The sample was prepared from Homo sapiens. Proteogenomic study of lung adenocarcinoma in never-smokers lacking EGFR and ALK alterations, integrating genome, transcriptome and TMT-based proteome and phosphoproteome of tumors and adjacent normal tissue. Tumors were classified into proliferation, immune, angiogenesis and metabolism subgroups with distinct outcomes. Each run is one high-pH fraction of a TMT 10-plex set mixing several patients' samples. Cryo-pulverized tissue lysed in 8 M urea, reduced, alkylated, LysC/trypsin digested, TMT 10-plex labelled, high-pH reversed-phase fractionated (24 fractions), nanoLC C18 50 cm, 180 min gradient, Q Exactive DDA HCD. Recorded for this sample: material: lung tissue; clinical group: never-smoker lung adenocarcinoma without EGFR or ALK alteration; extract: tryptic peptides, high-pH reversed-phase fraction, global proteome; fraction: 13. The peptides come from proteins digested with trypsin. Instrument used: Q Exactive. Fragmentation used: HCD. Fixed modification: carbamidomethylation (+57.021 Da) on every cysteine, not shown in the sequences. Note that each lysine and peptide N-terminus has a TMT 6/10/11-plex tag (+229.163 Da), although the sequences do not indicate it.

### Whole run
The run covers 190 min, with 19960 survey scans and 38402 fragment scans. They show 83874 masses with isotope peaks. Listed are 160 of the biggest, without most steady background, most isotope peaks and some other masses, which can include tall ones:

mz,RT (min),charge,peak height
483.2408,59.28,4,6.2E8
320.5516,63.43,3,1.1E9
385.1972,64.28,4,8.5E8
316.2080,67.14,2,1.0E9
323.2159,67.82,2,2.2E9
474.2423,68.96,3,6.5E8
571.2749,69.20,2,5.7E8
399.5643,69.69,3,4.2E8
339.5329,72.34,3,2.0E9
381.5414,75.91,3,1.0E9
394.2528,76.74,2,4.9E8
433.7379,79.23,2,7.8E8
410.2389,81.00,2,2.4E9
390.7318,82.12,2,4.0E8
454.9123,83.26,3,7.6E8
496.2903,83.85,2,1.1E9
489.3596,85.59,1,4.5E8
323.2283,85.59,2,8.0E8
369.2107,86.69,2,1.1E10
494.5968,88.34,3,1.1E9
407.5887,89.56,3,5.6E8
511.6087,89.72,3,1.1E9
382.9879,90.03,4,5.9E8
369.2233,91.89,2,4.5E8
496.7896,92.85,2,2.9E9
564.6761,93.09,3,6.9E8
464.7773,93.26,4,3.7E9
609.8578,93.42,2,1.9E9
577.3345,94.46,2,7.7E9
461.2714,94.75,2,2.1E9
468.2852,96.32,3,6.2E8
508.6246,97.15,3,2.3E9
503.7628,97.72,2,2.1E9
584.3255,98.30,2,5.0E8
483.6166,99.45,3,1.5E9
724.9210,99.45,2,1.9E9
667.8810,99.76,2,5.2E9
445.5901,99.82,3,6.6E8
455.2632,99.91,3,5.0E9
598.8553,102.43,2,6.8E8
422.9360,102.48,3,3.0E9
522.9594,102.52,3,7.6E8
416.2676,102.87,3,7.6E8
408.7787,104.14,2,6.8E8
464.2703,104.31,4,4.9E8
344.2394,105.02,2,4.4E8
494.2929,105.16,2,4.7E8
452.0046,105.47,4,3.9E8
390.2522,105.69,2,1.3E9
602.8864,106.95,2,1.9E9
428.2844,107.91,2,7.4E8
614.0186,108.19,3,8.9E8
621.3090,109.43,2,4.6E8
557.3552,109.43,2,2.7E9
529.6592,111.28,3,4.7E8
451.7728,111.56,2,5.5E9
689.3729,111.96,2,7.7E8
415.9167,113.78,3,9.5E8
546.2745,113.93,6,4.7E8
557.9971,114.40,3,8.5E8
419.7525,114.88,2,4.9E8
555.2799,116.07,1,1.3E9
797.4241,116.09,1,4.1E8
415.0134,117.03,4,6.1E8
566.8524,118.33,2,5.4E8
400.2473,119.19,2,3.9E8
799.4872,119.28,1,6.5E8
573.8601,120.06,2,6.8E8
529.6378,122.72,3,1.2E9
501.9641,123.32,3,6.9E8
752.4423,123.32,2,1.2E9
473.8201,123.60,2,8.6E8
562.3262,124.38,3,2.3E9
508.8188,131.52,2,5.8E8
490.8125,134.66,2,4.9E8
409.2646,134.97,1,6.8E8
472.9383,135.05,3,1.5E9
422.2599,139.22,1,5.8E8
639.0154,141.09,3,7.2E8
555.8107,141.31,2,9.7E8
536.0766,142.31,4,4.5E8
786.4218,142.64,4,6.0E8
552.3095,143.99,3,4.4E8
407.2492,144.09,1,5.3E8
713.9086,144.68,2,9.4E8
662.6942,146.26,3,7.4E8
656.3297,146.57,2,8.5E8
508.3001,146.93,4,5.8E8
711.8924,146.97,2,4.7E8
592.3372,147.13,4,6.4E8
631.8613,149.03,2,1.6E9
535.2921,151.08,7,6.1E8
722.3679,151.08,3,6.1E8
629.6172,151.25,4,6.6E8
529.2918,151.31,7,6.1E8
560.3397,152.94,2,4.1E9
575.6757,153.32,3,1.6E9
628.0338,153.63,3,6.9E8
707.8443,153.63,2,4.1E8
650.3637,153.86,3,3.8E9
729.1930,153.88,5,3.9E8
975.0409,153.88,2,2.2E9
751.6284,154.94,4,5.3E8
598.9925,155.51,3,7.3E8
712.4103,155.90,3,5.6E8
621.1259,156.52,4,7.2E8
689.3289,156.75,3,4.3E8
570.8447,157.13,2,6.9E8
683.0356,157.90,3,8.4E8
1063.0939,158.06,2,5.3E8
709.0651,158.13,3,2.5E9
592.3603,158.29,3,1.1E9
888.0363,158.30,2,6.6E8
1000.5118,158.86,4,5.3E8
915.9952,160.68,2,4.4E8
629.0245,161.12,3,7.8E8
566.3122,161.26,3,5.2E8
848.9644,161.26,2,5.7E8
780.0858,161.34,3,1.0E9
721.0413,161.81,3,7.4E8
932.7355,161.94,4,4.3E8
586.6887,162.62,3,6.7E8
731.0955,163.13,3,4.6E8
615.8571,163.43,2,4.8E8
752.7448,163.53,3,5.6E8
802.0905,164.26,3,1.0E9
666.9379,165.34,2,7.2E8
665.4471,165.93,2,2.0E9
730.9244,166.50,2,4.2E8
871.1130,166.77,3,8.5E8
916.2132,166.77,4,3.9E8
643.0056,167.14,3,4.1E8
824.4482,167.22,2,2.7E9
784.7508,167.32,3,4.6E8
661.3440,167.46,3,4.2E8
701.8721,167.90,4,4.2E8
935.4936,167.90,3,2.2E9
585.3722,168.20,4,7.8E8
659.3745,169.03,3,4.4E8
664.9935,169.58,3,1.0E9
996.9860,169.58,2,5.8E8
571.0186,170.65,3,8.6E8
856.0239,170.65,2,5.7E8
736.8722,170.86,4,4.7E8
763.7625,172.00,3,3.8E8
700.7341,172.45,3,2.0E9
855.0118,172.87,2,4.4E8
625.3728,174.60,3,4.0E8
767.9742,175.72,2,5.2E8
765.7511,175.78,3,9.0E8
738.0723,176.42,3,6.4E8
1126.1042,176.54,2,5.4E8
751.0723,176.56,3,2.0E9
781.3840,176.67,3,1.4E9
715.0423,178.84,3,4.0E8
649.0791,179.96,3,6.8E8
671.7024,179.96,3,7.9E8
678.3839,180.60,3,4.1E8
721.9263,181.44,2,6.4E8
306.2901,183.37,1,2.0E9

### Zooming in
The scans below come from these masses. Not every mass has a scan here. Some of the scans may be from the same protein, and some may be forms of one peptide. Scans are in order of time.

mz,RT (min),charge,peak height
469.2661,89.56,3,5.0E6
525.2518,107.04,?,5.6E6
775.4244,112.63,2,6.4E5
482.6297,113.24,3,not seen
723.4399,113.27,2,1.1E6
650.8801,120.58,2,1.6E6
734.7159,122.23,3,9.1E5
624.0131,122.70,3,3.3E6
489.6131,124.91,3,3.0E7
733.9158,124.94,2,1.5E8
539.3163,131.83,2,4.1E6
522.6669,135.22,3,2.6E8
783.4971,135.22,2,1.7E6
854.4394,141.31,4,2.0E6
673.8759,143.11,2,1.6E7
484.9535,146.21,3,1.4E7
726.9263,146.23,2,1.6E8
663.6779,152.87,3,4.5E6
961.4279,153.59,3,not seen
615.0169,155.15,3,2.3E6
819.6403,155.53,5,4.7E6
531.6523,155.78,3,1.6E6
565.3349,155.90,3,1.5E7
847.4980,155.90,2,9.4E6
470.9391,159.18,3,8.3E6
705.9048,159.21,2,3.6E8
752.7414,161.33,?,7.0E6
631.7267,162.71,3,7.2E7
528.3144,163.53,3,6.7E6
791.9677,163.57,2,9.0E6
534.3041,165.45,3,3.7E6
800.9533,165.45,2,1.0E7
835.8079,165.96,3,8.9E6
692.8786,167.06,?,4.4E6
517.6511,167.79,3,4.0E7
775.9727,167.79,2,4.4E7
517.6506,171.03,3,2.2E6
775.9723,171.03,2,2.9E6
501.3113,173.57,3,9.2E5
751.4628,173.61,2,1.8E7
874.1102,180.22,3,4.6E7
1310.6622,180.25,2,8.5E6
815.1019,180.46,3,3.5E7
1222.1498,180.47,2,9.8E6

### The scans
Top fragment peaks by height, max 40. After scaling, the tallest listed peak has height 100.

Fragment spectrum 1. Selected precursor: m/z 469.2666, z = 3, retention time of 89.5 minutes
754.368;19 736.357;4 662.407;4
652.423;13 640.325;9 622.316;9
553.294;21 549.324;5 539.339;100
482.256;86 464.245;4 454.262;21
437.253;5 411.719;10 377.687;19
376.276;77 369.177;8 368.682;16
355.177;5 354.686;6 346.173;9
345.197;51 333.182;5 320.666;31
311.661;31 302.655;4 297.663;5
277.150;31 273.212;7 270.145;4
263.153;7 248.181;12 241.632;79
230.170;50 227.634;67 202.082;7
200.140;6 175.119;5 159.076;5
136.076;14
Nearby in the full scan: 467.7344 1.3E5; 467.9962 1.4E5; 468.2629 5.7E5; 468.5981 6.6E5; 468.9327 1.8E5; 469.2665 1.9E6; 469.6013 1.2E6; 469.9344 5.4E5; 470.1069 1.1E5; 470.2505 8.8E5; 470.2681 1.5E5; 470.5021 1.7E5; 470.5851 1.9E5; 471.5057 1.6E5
Best candidate: DHASNIYK [very high]
Labelled peaks: 539.339 y2, 482.256 b2, 241.632 b2 2+, 376.276 y1, 345.197 b1, 230.170 whole tag, 320.666 b4 2+, 311.661 b4-H2O 2+, 277.150 b3 2+, 454.262 a2, 553.294 b3, 754.368 b5, 377.687 b5 2+, 368.682 b5-H2O 2+, 136.076 immonium Y, 652.423 y3, 640.325 b4, 622.316 b4-H2O, 369.177 b5-NH3 2+, 202.082 SN internal, 159.076 AS internal, 464.245 b2-H2O, 736.357 b5-H2O

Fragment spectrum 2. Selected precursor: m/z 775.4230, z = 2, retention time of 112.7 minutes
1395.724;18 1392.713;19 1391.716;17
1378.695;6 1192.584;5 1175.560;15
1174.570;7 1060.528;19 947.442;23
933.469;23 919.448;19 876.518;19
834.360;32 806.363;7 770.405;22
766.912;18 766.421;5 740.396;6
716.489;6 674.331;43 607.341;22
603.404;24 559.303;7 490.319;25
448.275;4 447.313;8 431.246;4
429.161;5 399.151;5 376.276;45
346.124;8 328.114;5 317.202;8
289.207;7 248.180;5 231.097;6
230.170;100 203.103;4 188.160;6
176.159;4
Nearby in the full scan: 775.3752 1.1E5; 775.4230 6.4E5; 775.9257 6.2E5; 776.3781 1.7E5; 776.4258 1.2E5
Best candidate: SNQDCIINK [very high]
Labelled peaks: 230.170 whole tag, 376.276 y1, 674.331 b4, 834.360 b5, 490.319 y2, 603.404 y3, 947.442 b6, 1060.528 b7, 919.448 a6, 876.518 y5, 766.912 parent-NH3 2+, 317.202 b1, 289.207 a1, 559.303 b3, 1174.570 b8, 806.363 a5, 716.489 y4, 766.421 parent-H2O 2+, 431.246 b2

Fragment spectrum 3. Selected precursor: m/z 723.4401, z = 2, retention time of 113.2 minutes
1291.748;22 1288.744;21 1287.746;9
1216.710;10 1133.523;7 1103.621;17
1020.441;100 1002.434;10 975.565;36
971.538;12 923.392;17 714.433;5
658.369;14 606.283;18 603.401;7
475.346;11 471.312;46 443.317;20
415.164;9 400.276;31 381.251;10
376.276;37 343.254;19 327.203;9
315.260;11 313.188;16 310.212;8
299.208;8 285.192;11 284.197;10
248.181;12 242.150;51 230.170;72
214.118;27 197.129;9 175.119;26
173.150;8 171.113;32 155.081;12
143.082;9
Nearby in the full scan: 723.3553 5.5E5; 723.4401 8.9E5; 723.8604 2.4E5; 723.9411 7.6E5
Best candidate: LGAPSSTQVK [very high]
Labelled peaks: 230.170 whole tag, 471.312 b3, 376.276 y1, 975.565 y7, 400.276 b2, 443.317 a3, 343.254 b1, 1103.621 y9, 971.538 b8, 475.346 y2, 315.260 a1, 603.401 y3, 714.433 parent-H2O 2+

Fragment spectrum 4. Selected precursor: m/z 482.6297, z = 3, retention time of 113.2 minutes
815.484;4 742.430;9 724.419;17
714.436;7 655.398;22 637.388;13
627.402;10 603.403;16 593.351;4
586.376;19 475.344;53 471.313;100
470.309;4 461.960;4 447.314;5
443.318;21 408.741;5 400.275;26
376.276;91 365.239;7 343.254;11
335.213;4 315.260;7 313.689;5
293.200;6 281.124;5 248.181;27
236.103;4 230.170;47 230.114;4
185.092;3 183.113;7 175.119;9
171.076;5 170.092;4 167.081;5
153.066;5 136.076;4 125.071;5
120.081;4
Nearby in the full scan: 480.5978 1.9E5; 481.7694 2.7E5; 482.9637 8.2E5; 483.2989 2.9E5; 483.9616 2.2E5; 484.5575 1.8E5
Same neutral mass as scan 3, in a different charge state and at about the same time. Recurring here: scan 3's b1, b2, b3, y1, y2 and y3.
Best candidate: LGAPSSTQVK [very high]
Labelled peaks: 471.313 b3, 376.276 y1, 475.344 y2, 230.170 whole tag, 400.275 b2, 655.398 b5, 443.318 a3, 586.376 y3-NH3, 724.419 b6-H2O, 603.403 y3, 637.388 b5-H2O, 343.254 b1, 627.402 a5, 742.430 b6, 714.436 a6, 315.260 a1, 167.081 PS-H2O internal, 230.114 TQ internal, 185.092 PS internal

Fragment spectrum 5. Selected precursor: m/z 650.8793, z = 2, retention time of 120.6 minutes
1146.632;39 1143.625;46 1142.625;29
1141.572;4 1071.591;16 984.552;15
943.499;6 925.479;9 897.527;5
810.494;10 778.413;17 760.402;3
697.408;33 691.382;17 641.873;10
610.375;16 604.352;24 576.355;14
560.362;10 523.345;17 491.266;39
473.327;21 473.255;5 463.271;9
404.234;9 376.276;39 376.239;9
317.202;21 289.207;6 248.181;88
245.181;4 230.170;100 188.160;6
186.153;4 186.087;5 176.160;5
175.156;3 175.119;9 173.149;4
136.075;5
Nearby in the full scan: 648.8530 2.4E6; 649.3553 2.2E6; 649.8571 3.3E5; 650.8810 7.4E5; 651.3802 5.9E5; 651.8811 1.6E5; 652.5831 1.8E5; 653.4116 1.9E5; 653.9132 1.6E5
Best candidate: SSSISSFK [very high]
Labelled peaks: 230.170 whole tag, 376.276 y1, 491.266 b3, 697.408 y4, 604.352 b4, 317.202 b1, 778.413 b6, 691.382 b5, 523.345 y2, 610.375 y3, 984.552 y7, 576.355 a4, 641.873 parent-H2O 2+, 810.494 y5, 404.234 b2, 376.239 a2, 463.271 a3, 925.479 b7, 289.207 a1, 897.527 y6, 473.255 b3-H2O, 760.402 b6-H2O

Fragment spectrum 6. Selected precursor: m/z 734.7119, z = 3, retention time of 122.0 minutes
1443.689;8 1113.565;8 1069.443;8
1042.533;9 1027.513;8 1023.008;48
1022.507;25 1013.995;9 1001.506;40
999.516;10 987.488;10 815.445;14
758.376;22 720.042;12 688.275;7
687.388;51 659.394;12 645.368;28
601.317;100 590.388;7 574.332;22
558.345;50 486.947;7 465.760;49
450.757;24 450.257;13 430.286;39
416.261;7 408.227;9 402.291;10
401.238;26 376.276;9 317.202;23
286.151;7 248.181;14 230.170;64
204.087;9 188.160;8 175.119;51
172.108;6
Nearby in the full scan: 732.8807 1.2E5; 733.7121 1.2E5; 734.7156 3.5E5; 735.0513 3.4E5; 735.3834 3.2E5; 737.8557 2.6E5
Best candidate: SLQEQADAAEERAGTLQR [very high]
Labelled peaks: 601.317 y11 2+, 230.170 whole tag, 687.388 b4, 175.119 y1, 558.345 b3, 465.760 y8 2+, 1001.506 b7, 430.286 b2, 645.368 y6, 401.238 y7 2+, 317.202 b1, 574.332 y5, 758.376 y14 2+, 815.445 b5, 659.394 a4, 402.291 a2, 1042.533 y9-NH3, 1113.565 y10-NH3, 286.151 y2-NH3, 416.261 y3

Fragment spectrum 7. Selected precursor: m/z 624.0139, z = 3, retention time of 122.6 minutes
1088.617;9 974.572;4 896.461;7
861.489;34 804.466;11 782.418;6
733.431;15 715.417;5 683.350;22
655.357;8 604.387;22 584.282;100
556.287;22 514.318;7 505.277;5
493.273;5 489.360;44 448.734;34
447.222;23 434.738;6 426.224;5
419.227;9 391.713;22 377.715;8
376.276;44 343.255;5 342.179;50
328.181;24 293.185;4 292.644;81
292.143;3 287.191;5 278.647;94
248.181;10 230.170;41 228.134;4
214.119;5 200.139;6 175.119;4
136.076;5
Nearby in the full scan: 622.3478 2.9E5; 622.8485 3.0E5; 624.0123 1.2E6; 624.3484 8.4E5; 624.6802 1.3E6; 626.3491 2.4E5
Best candidate: GCHVVNIGAEDLK [very high]
Labelled peaks: 584.282 b3, 292.644 b3 2+, 342.179 b4 2+, 489.360 y2, 376.276 y1, 230.170 whole tag, 861.489 y6, 448.734 b6 2+, 447.222 b2, 556.287 a3, 683.350 b4, 604.387 y3, 391.713 b5 2+, 733.431 y4, 804.466 y5, 419.227 a2, 1088.617 y8, 655.357 a4, 896.461 b6, 200.139 NI-CO internal, 782.418 b5, 214.119 VN internal, 715.417 y4-H2O, 505.277 b7 2+, 287.191 b1, 974.572 y7, 228.134 NI internal

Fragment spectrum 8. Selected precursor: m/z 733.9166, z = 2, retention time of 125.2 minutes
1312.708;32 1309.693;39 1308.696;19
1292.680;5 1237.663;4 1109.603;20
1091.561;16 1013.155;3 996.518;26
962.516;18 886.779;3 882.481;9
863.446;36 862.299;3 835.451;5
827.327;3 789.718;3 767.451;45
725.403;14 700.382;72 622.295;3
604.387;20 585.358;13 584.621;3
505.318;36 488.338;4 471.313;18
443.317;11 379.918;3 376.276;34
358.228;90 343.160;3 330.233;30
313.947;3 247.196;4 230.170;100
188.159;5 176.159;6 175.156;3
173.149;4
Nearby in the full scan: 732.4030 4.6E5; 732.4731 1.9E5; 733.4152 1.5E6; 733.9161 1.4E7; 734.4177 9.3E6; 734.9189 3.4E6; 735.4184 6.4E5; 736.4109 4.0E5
Best candidate: QINDYVEK [very high]
Labelled peaks: 230.170 whole tag, 358.228 b1, 700.382 b4, 767.451 y4, 505.318 y2, 863.446 b5, 376.276 y1, 330.233 a1, 996.518 y6, 604.387 y3, 1109.603 y7, 471.313 b2, 962.516 b6, 1091.561 b7, 725.403 parent-NH3 2+, 585.358 b3, 443.317 a2, 882.481 y5, 835.451 a5, 343.160 IND internal

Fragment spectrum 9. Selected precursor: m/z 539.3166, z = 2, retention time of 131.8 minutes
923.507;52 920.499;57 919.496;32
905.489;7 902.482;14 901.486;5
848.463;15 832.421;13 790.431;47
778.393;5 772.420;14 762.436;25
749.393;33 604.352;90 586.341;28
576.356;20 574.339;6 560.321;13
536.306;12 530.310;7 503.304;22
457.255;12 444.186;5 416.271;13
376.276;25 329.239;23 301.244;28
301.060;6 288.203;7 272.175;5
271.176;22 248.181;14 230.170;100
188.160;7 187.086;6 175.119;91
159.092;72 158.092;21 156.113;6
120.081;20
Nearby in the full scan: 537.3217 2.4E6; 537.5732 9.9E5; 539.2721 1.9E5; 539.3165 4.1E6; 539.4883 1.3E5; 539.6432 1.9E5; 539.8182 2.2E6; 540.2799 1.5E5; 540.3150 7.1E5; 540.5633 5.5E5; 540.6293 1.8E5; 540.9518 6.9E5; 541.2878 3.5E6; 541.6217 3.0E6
Best candidate: VSSTWLR [very high]
Labelled peaks: 230.170 whole tag, 175.119 y1, 604.352 b4, 159.092 immonium W, 790.431 b5, 749.393 y6, 586.341 b4-H2O, 301.244 a1, 762.436 a5, 329.239 b1, 503.304 b3, 271.176 y2-NH3, 158.092 y1-NH3, 576.356 a4, 772.420 b5-H2O, 416.271 b2, 457.255 y3-NH3, 530.310 parent-H2O 2+, 288.203 y2

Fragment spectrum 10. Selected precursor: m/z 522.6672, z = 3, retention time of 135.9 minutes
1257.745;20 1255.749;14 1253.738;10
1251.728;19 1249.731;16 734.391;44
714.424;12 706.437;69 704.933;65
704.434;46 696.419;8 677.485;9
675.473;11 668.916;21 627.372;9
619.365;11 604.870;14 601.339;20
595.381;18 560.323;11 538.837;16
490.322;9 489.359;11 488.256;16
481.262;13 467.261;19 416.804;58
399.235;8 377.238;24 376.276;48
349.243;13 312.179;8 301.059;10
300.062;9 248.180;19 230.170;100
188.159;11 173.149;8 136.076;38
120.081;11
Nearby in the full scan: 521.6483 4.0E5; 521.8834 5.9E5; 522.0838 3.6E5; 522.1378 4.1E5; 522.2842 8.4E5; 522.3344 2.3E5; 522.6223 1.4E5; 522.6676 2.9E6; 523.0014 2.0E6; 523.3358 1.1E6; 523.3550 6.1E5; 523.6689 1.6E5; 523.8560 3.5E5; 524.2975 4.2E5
Best candidate: FLEDVKK [very high]
Labelled peaks: 230.170 whole tag, 416.804 y3 2+, 376.276 y1, 734.391 b4, 377.238 b1, 595.381 y6 2+, 538.837 y5 2+, 349.243 a1, 120.081 immonium F, 619.365 b3, 490.322 b2

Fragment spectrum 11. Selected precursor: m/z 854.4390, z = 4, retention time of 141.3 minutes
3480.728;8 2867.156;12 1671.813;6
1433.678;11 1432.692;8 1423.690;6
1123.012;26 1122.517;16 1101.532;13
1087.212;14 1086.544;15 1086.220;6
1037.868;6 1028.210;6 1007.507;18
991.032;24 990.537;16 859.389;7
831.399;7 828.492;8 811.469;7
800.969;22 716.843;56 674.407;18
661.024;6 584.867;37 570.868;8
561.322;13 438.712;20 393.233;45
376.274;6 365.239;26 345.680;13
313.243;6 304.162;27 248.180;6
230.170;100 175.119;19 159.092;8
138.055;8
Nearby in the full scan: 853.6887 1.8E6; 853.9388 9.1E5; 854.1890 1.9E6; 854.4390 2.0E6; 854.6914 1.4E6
Best candidate: YPALHKPENQDIDWGALEGETREER selected as M+3 [high]
Labelled peaks: 230.170 whole tag, 716.843 y12 2+, 393.233 b1, 584.867 b6 2+, 304.162 y2, 1123.012 y19 2+ M+1, 365.239 a1, 991.032 b13 2+ M+1, 438.712 y7 2+, 175.119 y1, 674.407 b4, 1122.517 y19 2+, 990.537 b13 2+, 345.680 y5 2+, 561.322 b3, 159.092 immonium W, 1432.692 y12, 811.469 b5, 859.389 y7-NH3

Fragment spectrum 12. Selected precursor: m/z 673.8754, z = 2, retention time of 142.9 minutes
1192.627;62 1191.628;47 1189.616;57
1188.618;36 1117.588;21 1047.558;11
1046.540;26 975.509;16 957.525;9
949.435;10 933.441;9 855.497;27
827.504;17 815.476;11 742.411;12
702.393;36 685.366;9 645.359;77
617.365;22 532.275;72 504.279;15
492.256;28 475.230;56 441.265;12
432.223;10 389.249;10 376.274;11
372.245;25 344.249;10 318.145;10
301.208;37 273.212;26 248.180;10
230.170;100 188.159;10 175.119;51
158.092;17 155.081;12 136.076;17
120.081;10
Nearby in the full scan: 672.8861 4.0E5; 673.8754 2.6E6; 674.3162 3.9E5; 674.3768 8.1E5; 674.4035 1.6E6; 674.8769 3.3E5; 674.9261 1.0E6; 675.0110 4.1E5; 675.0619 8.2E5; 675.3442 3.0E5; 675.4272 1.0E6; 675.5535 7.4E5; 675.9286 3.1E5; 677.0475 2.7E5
Best candidate: AACLPLPGYR [very high]
Labelled peaks: 230.170 whole tag, 645.359 b4, 532.275 b3, 475.230 y4-NH3, 175.119 y1, 301.208 b1, 702.393 y6, 492.256 y4, 855.497 b6, 1046.540 y9, 273.212 a1, 372.245 b2, 617.365 a4, 158.092 y1-NH3, 136.076 immonium Y, 827.504 a6, 975.509 y8, 504.279 a3, 155.081 PG internal, 742.411 b5, 815.476 y7, 344.249 a2, 318.145 PGY internal, 685.366 y6-NH3

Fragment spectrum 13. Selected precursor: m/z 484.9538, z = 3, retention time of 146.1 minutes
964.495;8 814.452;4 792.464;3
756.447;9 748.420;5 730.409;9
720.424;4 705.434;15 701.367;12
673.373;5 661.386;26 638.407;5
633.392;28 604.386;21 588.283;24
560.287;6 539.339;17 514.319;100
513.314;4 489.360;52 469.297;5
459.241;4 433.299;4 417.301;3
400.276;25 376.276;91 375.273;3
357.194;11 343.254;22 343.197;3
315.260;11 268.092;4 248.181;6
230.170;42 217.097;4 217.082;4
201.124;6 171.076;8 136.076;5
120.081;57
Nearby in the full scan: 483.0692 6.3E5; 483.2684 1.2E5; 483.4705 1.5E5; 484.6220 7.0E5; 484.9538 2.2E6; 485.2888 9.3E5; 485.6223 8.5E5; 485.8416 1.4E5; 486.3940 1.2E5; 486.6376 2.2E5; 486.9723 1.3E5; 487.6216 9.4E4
Best candidate: IGNFSTDIK [very high]
Labelled peaks: 514.319 b3, 376.276 y1, 120.081 immonium F, 489.360 y2, 230.170 whole tag, 633.392 a4, 661.386 b4, 400.276 b2, 343.254 b1, 604.386 y3, 705.434 y4, 315.260 a1, 730.409 b5-H2O, 964.495 b7, 748.420 b5, 217.082 TD internal, 720.424 a5, 792.464 y5

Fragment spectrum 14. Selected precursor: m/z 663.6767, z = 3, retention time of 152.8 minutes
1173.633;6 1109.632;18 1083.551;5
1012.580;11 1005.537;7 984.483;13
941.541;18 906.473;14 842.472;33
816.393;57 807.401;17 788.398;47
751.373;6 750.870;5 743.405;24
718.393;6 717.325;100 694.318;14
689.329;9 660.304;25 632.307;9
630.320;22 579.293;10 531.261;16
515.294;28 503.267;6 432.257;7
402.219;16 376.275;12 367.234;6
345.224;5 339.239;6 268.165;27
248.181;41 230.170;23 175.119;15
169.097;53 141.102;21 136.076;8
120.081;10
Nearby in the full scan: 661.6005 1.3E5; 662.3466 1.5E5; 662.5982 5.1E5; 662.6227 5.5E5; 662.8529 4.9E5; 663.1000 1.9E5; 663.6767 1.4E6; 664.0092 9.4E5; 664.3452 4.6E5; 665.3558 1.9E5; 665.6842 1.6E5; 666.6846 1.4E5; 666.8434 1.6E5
Best candidate: GDEEGVPAVVIDM[Oxidation]SGLR [very high]
Labelled peaks: 717.325 b5, 816.393 b6, 169.097 PA internal, 788.398 a6, 842.472 y8-CH4SO, 515.294 y5-CH4SO, 268.165 VPA internal, 660.304 b4, 743.405 y7-CH4SO, 230.170 whole tag, 630.320 y6-CH4SO, 141.102 PA-CO internal, 1109.632 y11-CH4SO, 941.541 y9-CH4SO, 807.401 y7, 402.219 b2, 531.261 b3, 175.119 y1, 694.318 y6, 906.473 y8, 984.483 b8, 1012.580 y10-CH4SO, 579.293 y5, 632.307 a4, 689.329 a5, 1005.537 y9, 432.257 y4, 367.234 VPAV internal, 1173.633 y11, 345.224 y3, 1083.551 b9

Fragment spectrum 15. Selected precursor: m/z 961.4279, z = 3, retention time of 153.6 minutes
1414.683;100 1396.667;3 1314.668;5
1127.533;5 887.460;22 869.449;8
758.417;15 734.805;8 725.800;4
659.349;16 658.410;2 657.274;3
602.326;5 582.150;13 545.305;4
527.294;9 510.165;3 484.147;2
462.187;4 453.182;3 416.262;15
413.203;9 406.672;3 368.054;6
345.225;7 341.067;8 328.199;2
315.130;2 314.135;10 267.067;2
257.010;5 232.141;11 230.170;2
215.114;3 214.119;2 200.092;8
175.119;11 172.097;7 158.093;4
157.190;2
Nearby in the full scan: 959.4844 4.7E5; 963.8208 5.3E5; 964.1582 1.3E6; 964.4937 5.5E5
Best candidate: none found

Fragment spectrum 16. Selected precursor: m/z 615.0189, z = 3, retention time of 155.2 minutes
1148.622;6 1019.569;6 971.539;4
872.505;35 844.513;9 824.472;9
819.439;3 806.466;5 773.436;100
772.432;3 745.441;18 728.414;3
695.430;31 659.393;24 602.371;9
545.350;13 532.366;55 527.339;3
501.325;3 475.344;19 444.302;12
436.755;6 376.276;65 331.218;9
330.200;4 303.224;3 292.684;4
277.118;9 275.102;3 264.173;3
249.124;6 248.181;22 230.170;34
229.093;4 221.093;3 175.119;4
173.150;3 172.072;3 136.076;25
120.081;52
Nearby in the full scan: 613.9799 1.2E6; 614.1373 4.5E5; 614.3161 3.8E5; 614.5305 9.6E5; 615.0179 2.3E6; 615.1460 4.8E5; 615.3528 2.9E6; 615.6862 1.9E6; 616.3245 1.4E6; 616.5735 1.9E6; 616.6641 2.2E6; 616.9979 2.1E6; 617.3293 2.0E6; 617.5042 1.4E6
Best candidate: TLTGGNVFEYGVK [very high]
Labelled peaks: 773.436 b6, 376.276 y1, 532.366 y3, 120.081 immonium F, 872.505 b7, 230.170 whole tag, 695.430 y4, 136.076 immonium Y, 659.393 b5, 475.344 y2, 745.441 a6, 545.350 b3, 444.302 b2, 602.371 b4, 844.513 a7, 824.472 y5, 331.218 b1, 277.118 FE internal, 1019.569 b8, 1148.622 b9, 249.124 FE-CO internal, 806.466 y5-H2O, 229.093 GGN internal, 971.539 y6, 527.339 b3-H2O, 172.072 GN internal, 221.093 YG internal, 303.224 a1

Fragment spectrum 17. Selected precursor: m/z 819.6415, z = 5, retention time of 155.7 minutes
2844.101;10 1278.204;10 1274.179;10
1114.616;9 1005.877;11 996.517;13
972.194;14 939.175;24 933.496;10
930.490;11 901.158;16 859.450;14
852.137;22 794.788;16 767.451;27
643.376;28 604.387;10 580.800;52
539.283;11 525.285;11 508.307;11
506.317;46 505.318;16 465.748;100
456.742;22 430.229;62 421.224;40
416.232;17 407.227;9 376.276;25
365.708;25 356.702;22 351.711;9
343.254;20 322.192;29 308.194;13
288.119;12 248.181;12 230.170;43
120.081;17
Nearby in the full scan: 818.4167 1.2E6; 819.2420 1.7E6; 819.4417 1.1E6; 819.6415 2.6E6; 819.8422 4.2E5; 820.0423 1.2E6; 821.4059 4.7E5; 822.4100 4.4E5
Best candidate: LYHSEAFTVNFGDTEEAKKQINDYVEK selected as M+2 [high]
Labelled peaks: 465.748 b6 2+, 430.229 b5 2+, 580.800 b8-H2O 2+, 506.317 b2, 230.170 whole tag, 421.224 b5-H2O 2+, 322.192 b3 2+, 643.376 b3, 767.451 y4, 365.708 b4 2+, 376.276 y1, 939.175 y18 3+, 852.137 y16 3+, 456.742 b6-H2O 2+, 356.702 b4-H2O 2+, 343.254 b1, 120.081 immonium F, 901.158 y17 3+, 794.788 y14 3+, 505.318 y2, 859.450 b5, 972.194 y19 3+, 996.517 y6, 288.119 SEA internal, 539.283 b7 2+, 1005.877 y20 3+, 930.490 b6, 604.387 y3

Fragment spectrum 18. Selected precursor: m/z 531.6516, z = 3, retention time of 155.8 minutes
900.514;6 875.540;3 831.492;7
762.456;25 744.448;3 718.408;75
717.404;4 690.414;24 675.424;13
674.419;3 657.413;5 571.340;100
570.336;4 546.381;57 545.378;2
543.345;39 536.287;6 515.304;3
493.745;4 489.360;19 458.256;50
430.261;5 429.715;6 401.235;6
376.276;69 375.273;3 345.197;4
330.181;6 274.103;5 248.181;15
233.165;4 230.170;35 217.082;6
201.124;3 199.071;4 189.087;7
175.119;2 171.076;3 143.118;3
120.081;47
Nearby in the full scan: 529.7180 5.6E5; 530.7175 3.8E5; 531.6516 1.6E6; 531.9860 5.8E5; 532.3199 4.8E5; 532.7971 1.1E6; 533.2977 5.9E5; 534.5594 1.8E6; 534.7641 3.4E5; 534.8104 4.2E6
Best candidate: GNGLFLSEGLK [very high]
Labelled peaks: 571.340 b4, 718.408 b5, 376.276 y1, 546.381 y3, 458.256 b3, 120.081 immonium F, 543.345 a4, 230.170 whole tag, 762.456 y5, 690.414 a5, 489.360 y2, 675.424 y4, 189.087 SE-CO internal, 831.492 b6, 401.235 b2, 217.082 SE internal, 900.514 b7-H2O, 430.261 a3, 657.413 y4-H2O, 274.103 SEG internal, 199.071 SE-H2O internal, 201.124 LS internal, 875.540 y6, 744.448 y5-H2O

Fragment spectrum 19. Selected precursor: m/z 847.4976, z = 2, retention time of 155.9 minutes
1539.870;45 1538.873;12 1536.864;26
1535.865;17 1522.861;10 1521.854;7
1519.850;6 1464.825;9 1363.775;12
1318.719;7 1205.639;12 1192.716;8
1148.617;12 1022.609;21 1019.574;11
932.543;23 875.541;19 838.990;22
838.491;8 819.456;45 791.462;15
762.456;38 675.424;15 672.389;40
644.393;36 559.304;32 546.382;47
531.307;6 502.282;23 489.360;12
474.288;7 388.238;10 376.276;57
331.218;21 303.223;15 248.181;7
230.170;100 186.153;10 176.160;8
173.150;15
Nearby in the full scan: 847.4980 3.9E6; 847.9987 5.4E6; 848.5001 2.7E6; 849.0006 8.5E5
Against scan 18, the neutral mass is about 101.05 Da heavier. Recurring here: scan 18's y1, y2, y3, y4, y5 and y6. Moved by the same mass: that scan's b2 to 502.282 (b3 here), b3 to 559.304 (b4 here), b4 to 672.389 (b5 here), b5 to 819.456 (b6 here), b6 to 932.543 (b7 here).
Best candidate: TGNGLFLSEGLK [very high]
Labelled peaks: 230.170 whole tag, 376.276 y1, 546.382 y3, 819.456 b6, 672.389 b5, 762.456 y5, 644.393 a5, 559.304 b4, 932.543 b7, 502.282 b3, 838.990 parent-NH3 2+, 331.218 b1, 1022.609 y7, 875.541 y6, 303.223 a1, 791.462 a6, 675.424 y4, 489.360 y2, 1148.617 b9, 1363.775 y11, 1205.639 b10, 1019.574 b8, 388.238 b2, 1192.716 y9, 838.491 parent-H2O 2+, 1318.719 b11, 474.288 a3, 531.307 a4

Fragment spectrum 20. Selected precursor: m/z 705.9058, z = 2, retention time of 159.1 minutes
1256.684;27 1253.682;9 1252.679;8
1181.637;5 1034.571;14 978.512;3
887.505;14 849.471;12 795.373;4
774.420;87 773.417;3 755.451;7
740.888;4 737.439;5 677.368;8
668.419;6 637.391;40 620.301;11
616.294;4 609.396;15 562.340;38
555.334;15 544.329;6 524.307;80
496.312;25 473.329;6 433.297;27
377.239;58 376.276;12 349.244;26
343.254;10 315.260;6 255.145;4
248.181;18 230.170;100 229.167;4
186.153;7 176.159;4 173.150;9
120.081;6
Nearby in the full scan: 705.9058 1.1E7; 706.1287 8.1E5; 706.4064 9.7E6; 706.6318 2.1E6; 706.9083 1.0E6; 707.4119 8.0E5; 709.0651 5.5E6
Best candidate: FFLPDEGK [very high]
Labelled peaks: 230.170 whole tag, 774.420 y5, 524.307 b2, 377.239 b1, 637.391 b3, 562.340 y3, 433.297 y2, 349.244 a1, 496.312 a2, 609.396 a3, 1034.571 y7, 887.505 y6, 849.471 b5, 376.276 y1, 677.368 y4, 120.081 immonium F, 544.329 y3-H2O, 978.512 b6

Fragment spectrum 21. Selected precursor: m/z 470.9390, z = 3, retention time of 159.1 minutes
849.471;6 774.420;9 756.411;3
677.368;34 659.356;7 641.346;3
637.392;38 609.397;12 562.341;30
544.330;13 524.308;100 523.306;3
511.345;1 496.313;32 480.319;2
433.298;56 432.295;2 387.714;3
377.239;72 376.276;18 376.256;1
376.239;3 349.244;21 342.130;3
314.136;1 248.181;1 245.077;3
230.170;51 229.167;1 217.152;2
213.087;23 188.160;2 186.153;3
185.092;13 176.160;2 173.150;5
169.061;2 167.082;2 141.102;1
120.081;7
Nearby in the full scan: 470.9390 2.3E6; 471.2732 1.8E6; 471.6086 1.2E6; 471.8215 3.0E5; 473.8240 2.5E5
Same neutral mass as scan 20, at another charge and at about the same time. Recurring here: scan 20's b2, b3, b5, y1, y2, y3, y4 and y5.
Best candidate: FFLPDEGK [very high]
Labelled peaks: 524.308 b2, 377.239 b1, 433.298 y2, 230.170 whole tag, 637.392 b3, 677.368 y4, 496.313 a2, 562.341 y3, 213.087 PD internal, 349.244 a1, 376.276 y1, 185.092 PD-CO internal, 544.330 y3-H2O, 609.397 a3, 774.420 y5, 120.081 immonium F, 659.356 y4-H2O, 849.471 b5, 387.714 y5 2+, 342.130 PDE internal, 245.077 DE internal, 756.411 y5-H2O, 217.152 y2 2+

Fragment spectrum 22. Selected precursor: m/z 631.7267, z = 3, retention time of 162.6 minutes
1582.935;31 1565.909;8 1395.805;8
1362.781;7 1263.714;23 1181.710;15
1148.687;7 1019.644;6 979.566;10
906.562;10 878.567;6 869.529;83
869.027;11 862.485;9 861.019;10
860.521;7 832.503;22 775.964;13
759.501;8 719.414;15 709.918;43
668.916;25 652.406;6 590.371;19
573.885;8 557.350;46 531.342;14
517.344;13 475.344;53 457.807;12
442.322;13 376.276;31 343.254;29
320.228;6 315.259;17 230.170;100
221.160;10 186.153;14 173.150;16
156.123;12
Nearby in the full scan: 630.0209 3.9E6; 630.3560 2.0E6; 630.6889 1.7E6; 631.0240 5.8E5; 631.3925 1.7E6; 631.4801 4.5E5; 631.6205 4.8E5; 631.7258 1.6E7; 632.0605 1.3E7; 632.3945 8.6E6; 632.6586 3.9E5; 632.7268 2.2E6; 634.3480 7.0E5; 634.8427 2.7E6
Best candidate: LVDKFLEDVK [very high]
Labelled peaks: 230.170 whole tag, 475.344 y2, 557.350 b3, 709.918 b8 2+, 376.276 y1, 343.254 b1, 668.916 y7 2+, 832.503 y5, 590.371 y3, 315.259 a1, 719.414 y4, 531.342 b5 2+, 442.322 b2, 775.964 y9 2+, 457.807 b4 2+, 979.566 y6, 652.406 b7 2+

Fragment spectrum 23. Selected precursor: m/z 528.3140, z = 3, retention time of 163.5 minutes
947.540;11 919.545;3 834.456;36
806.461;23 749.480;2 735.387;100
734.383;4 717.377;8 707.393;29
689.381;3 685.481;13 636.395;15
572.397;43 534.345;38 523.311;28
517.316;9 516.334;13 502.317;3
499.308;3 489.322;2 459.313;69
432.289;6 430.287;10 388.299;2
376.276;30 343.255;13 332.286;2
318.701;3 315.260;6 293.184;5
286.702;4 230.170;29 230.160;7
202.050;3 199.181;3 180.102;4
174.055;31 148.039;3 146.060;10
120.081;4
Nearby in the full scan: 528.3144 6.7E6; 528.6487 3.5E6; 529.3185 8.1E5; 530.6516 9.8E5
Best candidate: LSSW[Dioxidation]VLLM[Oxidation]K [high]
Labelled peaks: 735.387 b4, 459.313 y2-CH4SO, 572.397 y3-CH4SO, 834.456 b5, 376.276 y1, 230.170 whole tag, 707.393 a4, 523.311 y2, 806.461 a5, 636.395 y3, 343.255 b1, 685.481 y4-CH4SO, 947.540 b6, 430.287 b2, 517.316 b3, 717.377 b4-H2O, 315.260 a1, 286.702 y3-CH4SO 2+, 318.701 y3 2+, 499.308 b3-H2O, 919.545 a6, 749.480 y4, 489.322 a3

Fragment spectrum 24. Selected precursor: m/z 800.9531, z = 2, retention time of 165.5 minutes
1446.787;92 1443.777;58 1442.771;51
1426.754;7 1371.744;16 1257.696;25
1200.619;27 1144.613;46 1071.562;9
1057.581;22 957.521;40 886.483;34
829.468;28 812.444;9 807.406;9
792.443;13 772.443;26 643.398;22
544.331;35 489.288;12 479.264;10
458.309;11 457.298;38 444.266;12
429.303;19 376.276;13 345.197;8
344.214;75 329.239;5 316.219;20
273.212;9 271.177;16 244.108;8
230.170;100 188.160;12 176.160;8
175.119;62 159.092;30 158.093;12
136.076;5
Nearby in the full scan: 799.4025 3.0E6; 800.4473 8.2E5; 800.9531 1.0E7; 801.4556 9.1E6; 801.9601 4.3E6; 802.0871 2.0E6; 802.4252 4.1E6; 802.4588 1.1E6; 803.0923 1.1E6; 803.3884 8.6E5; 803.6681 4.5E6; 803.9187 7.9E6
Best candidate: NLSVENAWGILR [very high]
Labelled peaks: 230.170 whole tag, 344.214 b1, 175.119 y1, 1144.613 y10, 957.521 b7, 457.298 b2, 544.331 b3, 886.483 b6, 159.092 immonium W, 829.468 y7, 1200.619 b9, 772.443 b5, 1257.696 y11, 643.398 b4, 1057.581 y9, 316.219 a1, 429.303 a2, 271.177 y2-NH3, 792.443 parent-NH3 2+, 158.093 y1-NH3, 458.309 y4, 812.444 y7-NH3, 244.108 WG internal

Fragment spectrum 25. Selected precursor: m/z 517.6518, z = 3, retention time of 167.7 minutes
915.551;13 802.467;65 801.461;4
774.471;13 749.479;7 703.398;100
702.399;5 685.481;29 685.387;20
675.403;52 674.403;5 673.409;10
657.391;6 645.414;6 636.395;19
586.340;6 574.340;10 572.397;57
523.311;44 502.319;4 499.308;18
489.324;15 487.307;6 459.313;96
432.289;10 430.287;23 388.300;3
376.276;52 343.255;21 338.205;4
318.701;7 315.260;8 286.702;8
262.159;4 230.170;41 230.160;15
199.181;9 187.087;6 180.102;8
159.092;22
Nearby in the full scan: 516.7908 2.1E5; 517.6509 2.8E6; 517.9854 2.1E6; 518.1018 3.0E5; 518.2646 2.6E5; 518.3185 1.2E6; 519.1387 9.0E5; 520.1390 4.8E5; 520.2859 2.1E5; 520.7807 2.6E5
Against scan 23, this peptide measures about 31.99 Da lighter. The peaks in common include scan 23's b1, b2, y1, y2, y3, y3 2+ and y4. Shifted by that mass: that scan's b4 to 703.398, b5 to 802.467, b6 to 915.551.
Best candidate: LSSWVLLM[Oxidation]K [very high]
Labelled peaks: 703.398 b4, 459.313 y2-CH4SO, 802.467 b5, 572.397 y3-CH4SO, 675.403 a4, 376.276 y1, 523.311 y2, 230.170 whole tag, 685.481 y4-CH4SO, 430.287 b2, 159.092 immonium W, 343.255 b1, 685.387 b4-H2O, 636.395 y3, 499.308 b3-H2O, 489.324 a3, 230.160 y2-CH4SO 2+, 915.551 b6, 774.471 a5, 286.702 y3-CH4SO 2+, 315.260 a1, 749.479 y4, 318.701 y3 2+, 262.159 y2 2+

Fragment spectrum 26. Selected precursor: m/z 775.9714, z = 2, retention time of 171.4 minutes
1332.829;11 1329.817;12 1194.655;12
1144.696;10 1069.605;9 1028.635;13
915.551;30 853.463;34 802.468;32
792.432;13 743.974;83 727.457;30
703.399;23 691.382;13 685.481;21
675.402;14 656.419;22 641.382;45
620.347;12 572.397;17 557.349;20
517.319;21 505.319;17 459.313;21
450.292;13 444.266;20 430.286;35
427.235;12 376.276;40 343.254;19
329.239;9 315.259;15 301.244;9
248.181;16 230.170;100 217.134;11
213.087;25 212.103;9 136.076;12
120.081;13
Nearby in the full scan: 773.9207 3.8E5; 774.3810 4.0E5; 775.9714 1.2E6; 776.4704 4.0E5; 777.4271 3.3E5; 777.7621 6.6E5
The same neutral mass as scan 25, at another charge, but 4 min later. The peaks in common include that scan's b1, b2, b4, b5, b6 and y1.
Best candidate: LSSWVLLM[Oxidation]K [very high]
Labelled peaks: 230.170 whole tag, 743.974 parent-CH4SO 2+, 376.276 y1, 430.286 b2, 802.468 b5, 915.551 b6, 703.399 b4, 517.319 b3, 685.481 y4-CH4SO, 459.313 y2-CH4SO, 343.254 b1, 572.397 y3-CH4SO, 315.259 a1, 675.402 a4, 1028.635 b7, 1144.696 y8-CH4SO

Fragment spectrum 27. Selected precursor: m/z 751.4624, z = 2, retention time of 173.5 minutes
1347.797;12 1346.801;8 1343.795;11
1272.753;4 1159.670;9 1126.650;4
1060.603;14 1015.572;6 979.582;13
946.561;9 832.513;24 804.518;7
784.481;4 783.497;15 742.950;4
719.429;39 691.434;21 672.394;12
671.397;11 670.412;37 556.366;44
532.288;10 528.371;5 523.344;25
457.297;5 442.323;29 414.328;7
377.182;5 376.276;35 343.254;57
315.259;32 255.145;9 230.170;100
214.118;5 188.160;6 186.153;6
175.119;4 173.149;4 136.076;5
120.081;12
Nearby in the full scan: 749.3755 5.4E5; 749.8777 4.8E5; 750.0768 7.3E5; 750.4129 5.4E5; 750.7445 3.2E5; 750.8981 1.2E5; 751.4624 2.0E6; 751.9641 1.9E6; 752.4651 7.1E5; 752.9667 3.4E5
Best candidate: LVNYIFFK [very high]
Labelled peaks: 230.170 whole tag, 343.254 b1, 556.366 b3, 719.429 b4, 670.412 y3, 376.276 y1, 315.259 a1, 442.323 b2, 523.344 y2, 832.513 b5, 691.434 a4, 783.497 y4, 1060.603 y6, 979.582 b6, 120.081 immonium F, 946.561 y5, 1159.670 y7, 414.328 a2, 804.518 a5, 377.182 VNY internal, 528.371 a3, 214.118 VN internal, 136.076 immonium Y, 1126.650 b7, 742.950 parent-NH3 2+

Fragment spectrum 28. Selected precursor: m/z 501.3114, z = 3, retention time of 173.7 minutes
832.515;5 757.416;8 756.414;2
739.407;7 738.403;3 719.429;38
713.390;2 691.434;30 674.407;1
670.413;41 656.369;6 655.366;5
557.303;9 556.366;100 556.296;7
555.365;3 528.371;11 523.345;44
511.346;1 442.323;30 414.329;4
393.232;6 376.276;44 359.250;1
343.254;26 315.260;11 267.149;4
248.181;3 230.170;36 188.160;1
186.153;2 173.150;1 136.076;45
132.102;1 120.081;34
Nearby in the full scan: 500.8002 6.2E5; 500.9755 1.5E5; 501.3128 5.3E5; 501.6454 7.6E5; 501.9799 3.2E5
The same neutral mass as scan 27, in a different charge state and at about the same time. Recurring here: scan 27's b1, b2, b3, b4, b5, y1, y2 and y3.
Best candidate: LVNYIFFK [very high]
Labelled peaks: 556.366 b3, 136.076 immonium Y, 523.345 y2, 376.276 y1, 670.413 y3, 719.429 b4, 230.170 whole tag, 120.081 immonium F, 442.323 b2, 691.434 a4, 343.254 b1, 315.260 a1, 528.371 a3, 832.515 b5, 414.329 a2, 359.250 y1-NH3

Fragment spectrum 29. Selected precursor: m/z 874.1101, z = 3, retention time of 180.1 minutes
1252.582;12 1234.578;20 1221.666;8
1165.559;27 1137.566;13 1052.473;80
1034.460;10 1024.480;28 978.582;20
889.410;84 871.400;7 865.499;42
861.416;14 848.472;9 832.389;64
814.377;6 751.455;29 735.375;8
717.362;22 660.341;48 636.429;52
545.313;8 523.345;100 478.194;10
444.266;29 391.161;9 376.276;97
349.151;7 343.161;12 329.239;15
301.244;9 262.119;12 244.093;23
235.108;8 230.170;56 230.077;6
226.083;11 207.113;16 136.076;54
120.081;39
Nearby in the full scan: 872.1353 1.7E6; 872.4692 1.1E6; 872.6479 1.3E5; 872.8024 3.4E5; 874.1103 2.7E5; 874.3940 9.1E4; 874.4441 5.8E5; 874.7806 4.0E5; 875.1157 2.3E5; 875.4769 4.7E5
Best candidate: VDTDGN[Deamidated]GYISFNELNDLFK [very high]
Labelled peaks: 523.345 y2, 376.276 y1, 889.410 b7, 1052.473 b8, 832.389 b6, 230.170 whole tag, 136.076 immonium Y, 636.429 y3, 660.341 b4, 865.499 y5, 120.081 immonium F, 444.266 b2, 751.455 y4, 1024.480 a8, 1165.559 b9, 244.093 NE internal, 717.362 b5, 1234.578 b10-H2O, 978.582 y6, 207.113 SF-CO internal, 329.239 b1, 861.416 a7, 1137.566 a9, 262.119 FN internal, 1252.582 b10, 343.161 LND internal, 226.083 NE-H2O internal, 478.194 SFNE internal, 1034.460 b8-H2O, 848.472 y5-NH3, 301.244 a1, 391.161 FNE internal, 235.108 SF internal, 545.313 b3, 1221.666 y8, 871.400 b7-H2O, 349.151 SFN internal, 230.077 ND internal, 814.377 b6-H2O

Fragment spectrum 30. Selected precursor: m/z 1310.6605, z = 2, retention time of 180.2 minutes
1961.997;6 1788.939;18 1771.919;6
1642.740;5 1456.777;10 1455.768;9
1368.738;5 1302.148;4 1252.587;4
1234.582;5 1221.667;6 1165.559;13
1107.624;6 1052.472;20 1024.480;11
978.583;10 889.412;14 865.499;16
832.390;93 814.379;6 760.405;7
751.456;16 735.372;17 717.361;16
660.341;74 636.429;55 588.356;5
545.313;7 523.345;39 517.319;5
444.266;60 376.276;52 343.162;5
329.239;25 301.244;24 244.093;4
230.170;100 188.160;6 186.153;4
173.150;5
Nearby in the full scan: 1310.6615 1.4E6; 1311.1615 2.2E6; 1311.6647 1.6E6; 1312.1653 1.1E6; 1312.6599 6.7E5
Same neutral mass as scan 29, in a different charge state and at about the same time. The peaks in common include that scan's b10, y1, y2, y3, y4, y5, y6 and y8.
Best candidate: VDTDGN[Deamidated]GYISFNELNDLFK [very high]
Labelled peaks: 230.170 whole tag, 832.390 b6, 660.341 b4, 444.266 b2, 636.429 y3, 376.276 y1, 523.345 y2, 329.239 b1, 301.244 a1, 1052.472 b8, 1788.939 y13, 865.499 y5, 751.456 y4, 717.361 b5, 889.412 b7, 1165.559 b9, 1024.480 a8, 978.583 y6, 1456.777 y10 M+1, 1455.768 y10, 545.313 b3, 1221.667 y8, 814.379 b6-H2O, 1771.919 y13-NH3, 1107.624 y7, 1642.740 b13, 343.162 LND internal, 517.319 a3, 1234.582 b10-H2O, 1368.738 y9, 1302.148 parent-NH3 2+, 1252.587 b10, 244.093 NE internal

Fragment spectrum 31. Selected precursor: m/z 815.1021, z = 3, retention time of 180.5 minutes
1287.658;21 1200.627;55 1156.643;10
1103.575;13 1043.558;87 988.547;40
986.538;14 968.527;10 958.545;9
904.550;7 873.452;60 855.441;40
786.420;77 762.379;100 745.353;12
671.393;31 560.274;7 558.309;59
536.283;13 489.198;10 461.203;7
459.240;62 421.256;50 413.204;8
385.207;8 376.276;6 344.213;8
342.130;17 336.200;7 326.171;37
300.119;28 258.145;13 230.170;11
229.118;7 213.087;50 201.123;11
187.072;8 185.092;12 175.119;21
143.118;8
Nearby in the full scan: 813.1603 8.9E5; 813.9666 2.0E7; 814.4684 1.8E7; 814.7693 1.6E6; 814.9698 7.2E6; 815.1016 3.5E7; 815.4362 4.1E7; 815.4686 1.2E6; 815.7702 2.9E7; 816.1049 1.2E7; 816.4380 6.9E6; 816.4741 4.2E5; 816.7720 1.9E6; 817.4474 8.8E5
Best candidate: NDVLDSLGISPDLLPEDFVR [very high]
Labelled peaks: 762.379 y6, 1043.558 b8, 786.420 b5, 459.240 b2, 873.452 b6, 558.309 b3, 1200.627 y10, 213.087 PD internal, 421.256 y3, 988.547 y8, 855.441 b6-H2O, 326.171 PDL internal, 671.393 b4, 300.119 SPD internal, 1287.658 y11, 175.119 y1, 342.130 PED internal, 986.538 b7, 536.283 y4, 258.145 SLG internal, 1103.575 y9, 185.092 SP internal, 745.353 y6-NH3, 201.123 SL internal, 230.170 whole tag, 489.198 PEDF internal, 1156.643 b9, 968.527 b7-H2O, 958.545 a7, 413.204 ISPD internal, 344.213 b1, 229.118 LD internal

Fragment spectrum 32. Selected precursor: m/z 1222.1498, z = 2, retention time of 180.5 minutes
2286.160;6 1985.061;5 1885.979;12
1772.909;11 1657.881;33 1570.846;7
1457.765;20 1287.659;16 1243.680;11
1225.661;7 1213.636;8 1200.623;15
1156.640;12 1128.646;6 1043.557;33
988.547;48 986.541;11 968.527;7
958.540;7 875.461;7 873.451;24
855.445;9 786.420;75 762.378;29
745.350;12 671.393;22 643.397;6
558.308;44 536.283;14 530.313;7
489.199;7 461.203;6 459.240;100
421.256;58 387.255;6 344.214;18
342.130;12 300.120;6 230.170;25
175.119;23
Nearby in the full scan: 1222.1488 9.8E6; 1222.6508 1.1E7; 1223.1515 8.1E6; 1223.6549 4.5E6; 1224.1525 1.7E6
Same neutral mass as scan 31, in a different charge state and at about the same time. The peaks in common include scan 31's b9, y1, y3, y4, y6, y8, y10 and y11.
Best candidate: NDVLDSLGISPDLLPEDFVR [very high]
Labelled peaks: 459.240 b2, 786.420 b5, 421.256 y3, 988.547 y8, 558.308 b3, 1657.881 y15, 1043.557 b8, 762.378 y6, 230.170 whole tag, 873.451 b6, 175.119 y1, 671.393 b4, 1457.765 y13, 344.214 b1, 1287.659 y11, 1200.623 y10, 536.283 y4, 1156.640 b9, 342.130 PED internal, 1885.979 y17, 745.350 y6-NH3, 986.541 b7, 1243.680 b10, 1772.909 y16, 855.445 b6-H2O, 1213.636 parent-NH3 2+, 968.527 b7-H2O, 530.313 a3, 875.461 y7, 1570.846 y14, 1225.661 b10-H2O, 489.199 PEDF internal, 958.540 a7, 300.120 SPD internal, 643.397 a4, 1128.646 a9, 1985.061 y18

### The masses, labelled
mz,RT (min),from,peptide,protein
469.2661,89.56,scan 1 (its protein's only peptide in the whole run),DHASNIYK,CD151 (rests on one peptide)
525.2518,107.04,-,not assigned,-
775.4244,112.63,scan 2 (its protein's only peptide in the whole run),SNQDCIINK,NR2C2 (rests on one peptide)
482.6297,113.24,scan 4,LGAPSSTQVK,TXNDC11
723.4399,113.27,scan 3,LGAPSSTQVK,TXNDC11
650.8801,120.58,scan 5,SSSISSFK,LCP1
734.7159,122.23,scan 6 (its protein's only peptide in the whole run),SLQEQADAAEERAGTLQR,TPM1 (rests on one peptide)
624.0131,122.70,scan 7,GCHVVNIGAEDLK,LCP1
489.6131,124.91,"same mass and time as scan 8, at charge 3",QINDYVEK,SERPINA1
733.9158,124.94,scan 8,QINDYVEK,SERPINA1
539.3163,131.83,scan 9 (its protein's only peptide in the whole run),VSSTWLR,CXorf38 (rests on one peptide)
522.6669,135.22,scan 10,FLEDVKK,SERPINA1
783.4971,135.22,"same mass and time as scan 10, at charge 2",FLEDVKK,SERPINA1
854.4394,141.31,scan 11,YPALHKPENQDIDWGALEGETREER selected as M+3,LCP1
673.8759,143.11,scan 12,AACLPLPGYR,LCP1
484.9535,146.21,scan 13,IGNFSTDIK,LCP1
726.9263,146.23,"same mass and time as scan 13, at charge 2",IGNFSTDIK,LCP1
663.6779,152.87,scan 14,GDEEGVPAVVIDM[Oxidation]SGLR,LCP1
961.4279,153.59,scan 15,not assigned,-
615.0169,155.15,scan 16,TLTGGNVFEYGVK,CFH
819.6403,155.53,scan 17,LYHSEAFTVNFGDTEEAKKQINDYVEK selected as M+2,SERPINA1
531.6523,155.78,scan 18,GNGLFLSEGLK,SERPINA1
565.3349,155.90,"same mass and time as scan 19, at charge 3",TGNGLFLSEGLK,SERPINA1
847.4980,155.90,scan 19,TGNGLFLSEGLK,SERPINA1
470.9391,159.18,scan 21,FFLPDEGK,SERPINA1
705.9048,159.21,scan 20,FFLPDEGK,SERPINA1
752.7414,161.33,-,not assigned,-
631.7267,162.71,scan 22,LVDKFLEDVK,SERPINA1
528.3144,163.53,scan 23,LSSW[Dioxidation]VLLM[Oxidation]K,SERPINA1
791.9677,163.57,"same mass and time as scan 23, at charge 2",LSSW[Dioxidation]VLLM[Oxidation]K,SERPINA1
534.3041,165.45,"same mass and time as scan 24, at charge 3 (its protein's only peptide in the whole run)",NLSVENAWGILR,EIF3D (rests on one peptide)
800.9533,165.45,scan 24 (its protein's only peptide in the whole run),NLSVENAWGILR,EIF3D (rests on one peptide)
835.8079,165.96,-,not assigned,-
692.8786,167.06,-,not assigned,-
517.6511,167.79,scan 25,LSSWVLLM[Oxidation]K,SERPINA1
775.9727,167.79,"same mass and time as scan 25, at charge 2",LSSWVLLM[Oxidation]K,SERPINA1
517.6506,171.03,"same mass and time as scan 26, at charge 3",LSSWVLLM[Oxidation]K,SERPINA1
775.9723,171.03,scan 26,LSSWVLLM[Oxidation]K,SERPINA1
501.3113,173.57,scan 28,LVNYIFFK,SERPINA1 (or a close relative)
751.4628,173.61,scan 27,LVNYIFFK,SERPINA1 (or a close relative)
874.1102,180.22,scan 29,VDTDGN[Deamidated]GYISFNELNDLFK,LCP1
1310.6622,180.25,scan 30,VDTDGN[Deamidated]GYISFNELNDLFK,LCP1
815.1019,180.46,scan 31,NDVLDSLGISPDLLPEDFVR,SAE1
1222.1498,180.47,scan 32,NDVLDSLGISPDLLPEDFVR,SAE1

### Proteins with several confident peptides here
- Scans 5, 7, 11, 12, 13, 14, 29 and 30: 7 peptides of Plastin-2 (LCP1, P13796). These scans cover residues 21-49, 205-217, 286-294, 310-326, 374-398 and 535-542 of its 627 residues.
- Scans 8, 10, 17, 18, 19, 20, 21, 22, 23, 25, 26, 27 and 28: 9 peptides of Alpha-1-antitrypsin (SERPINA1, P01009). These scans cover residues 138-187, 208-215, 259-267 and 276-283 of its 418 residues. 1 of the peptides could also come from a close relative.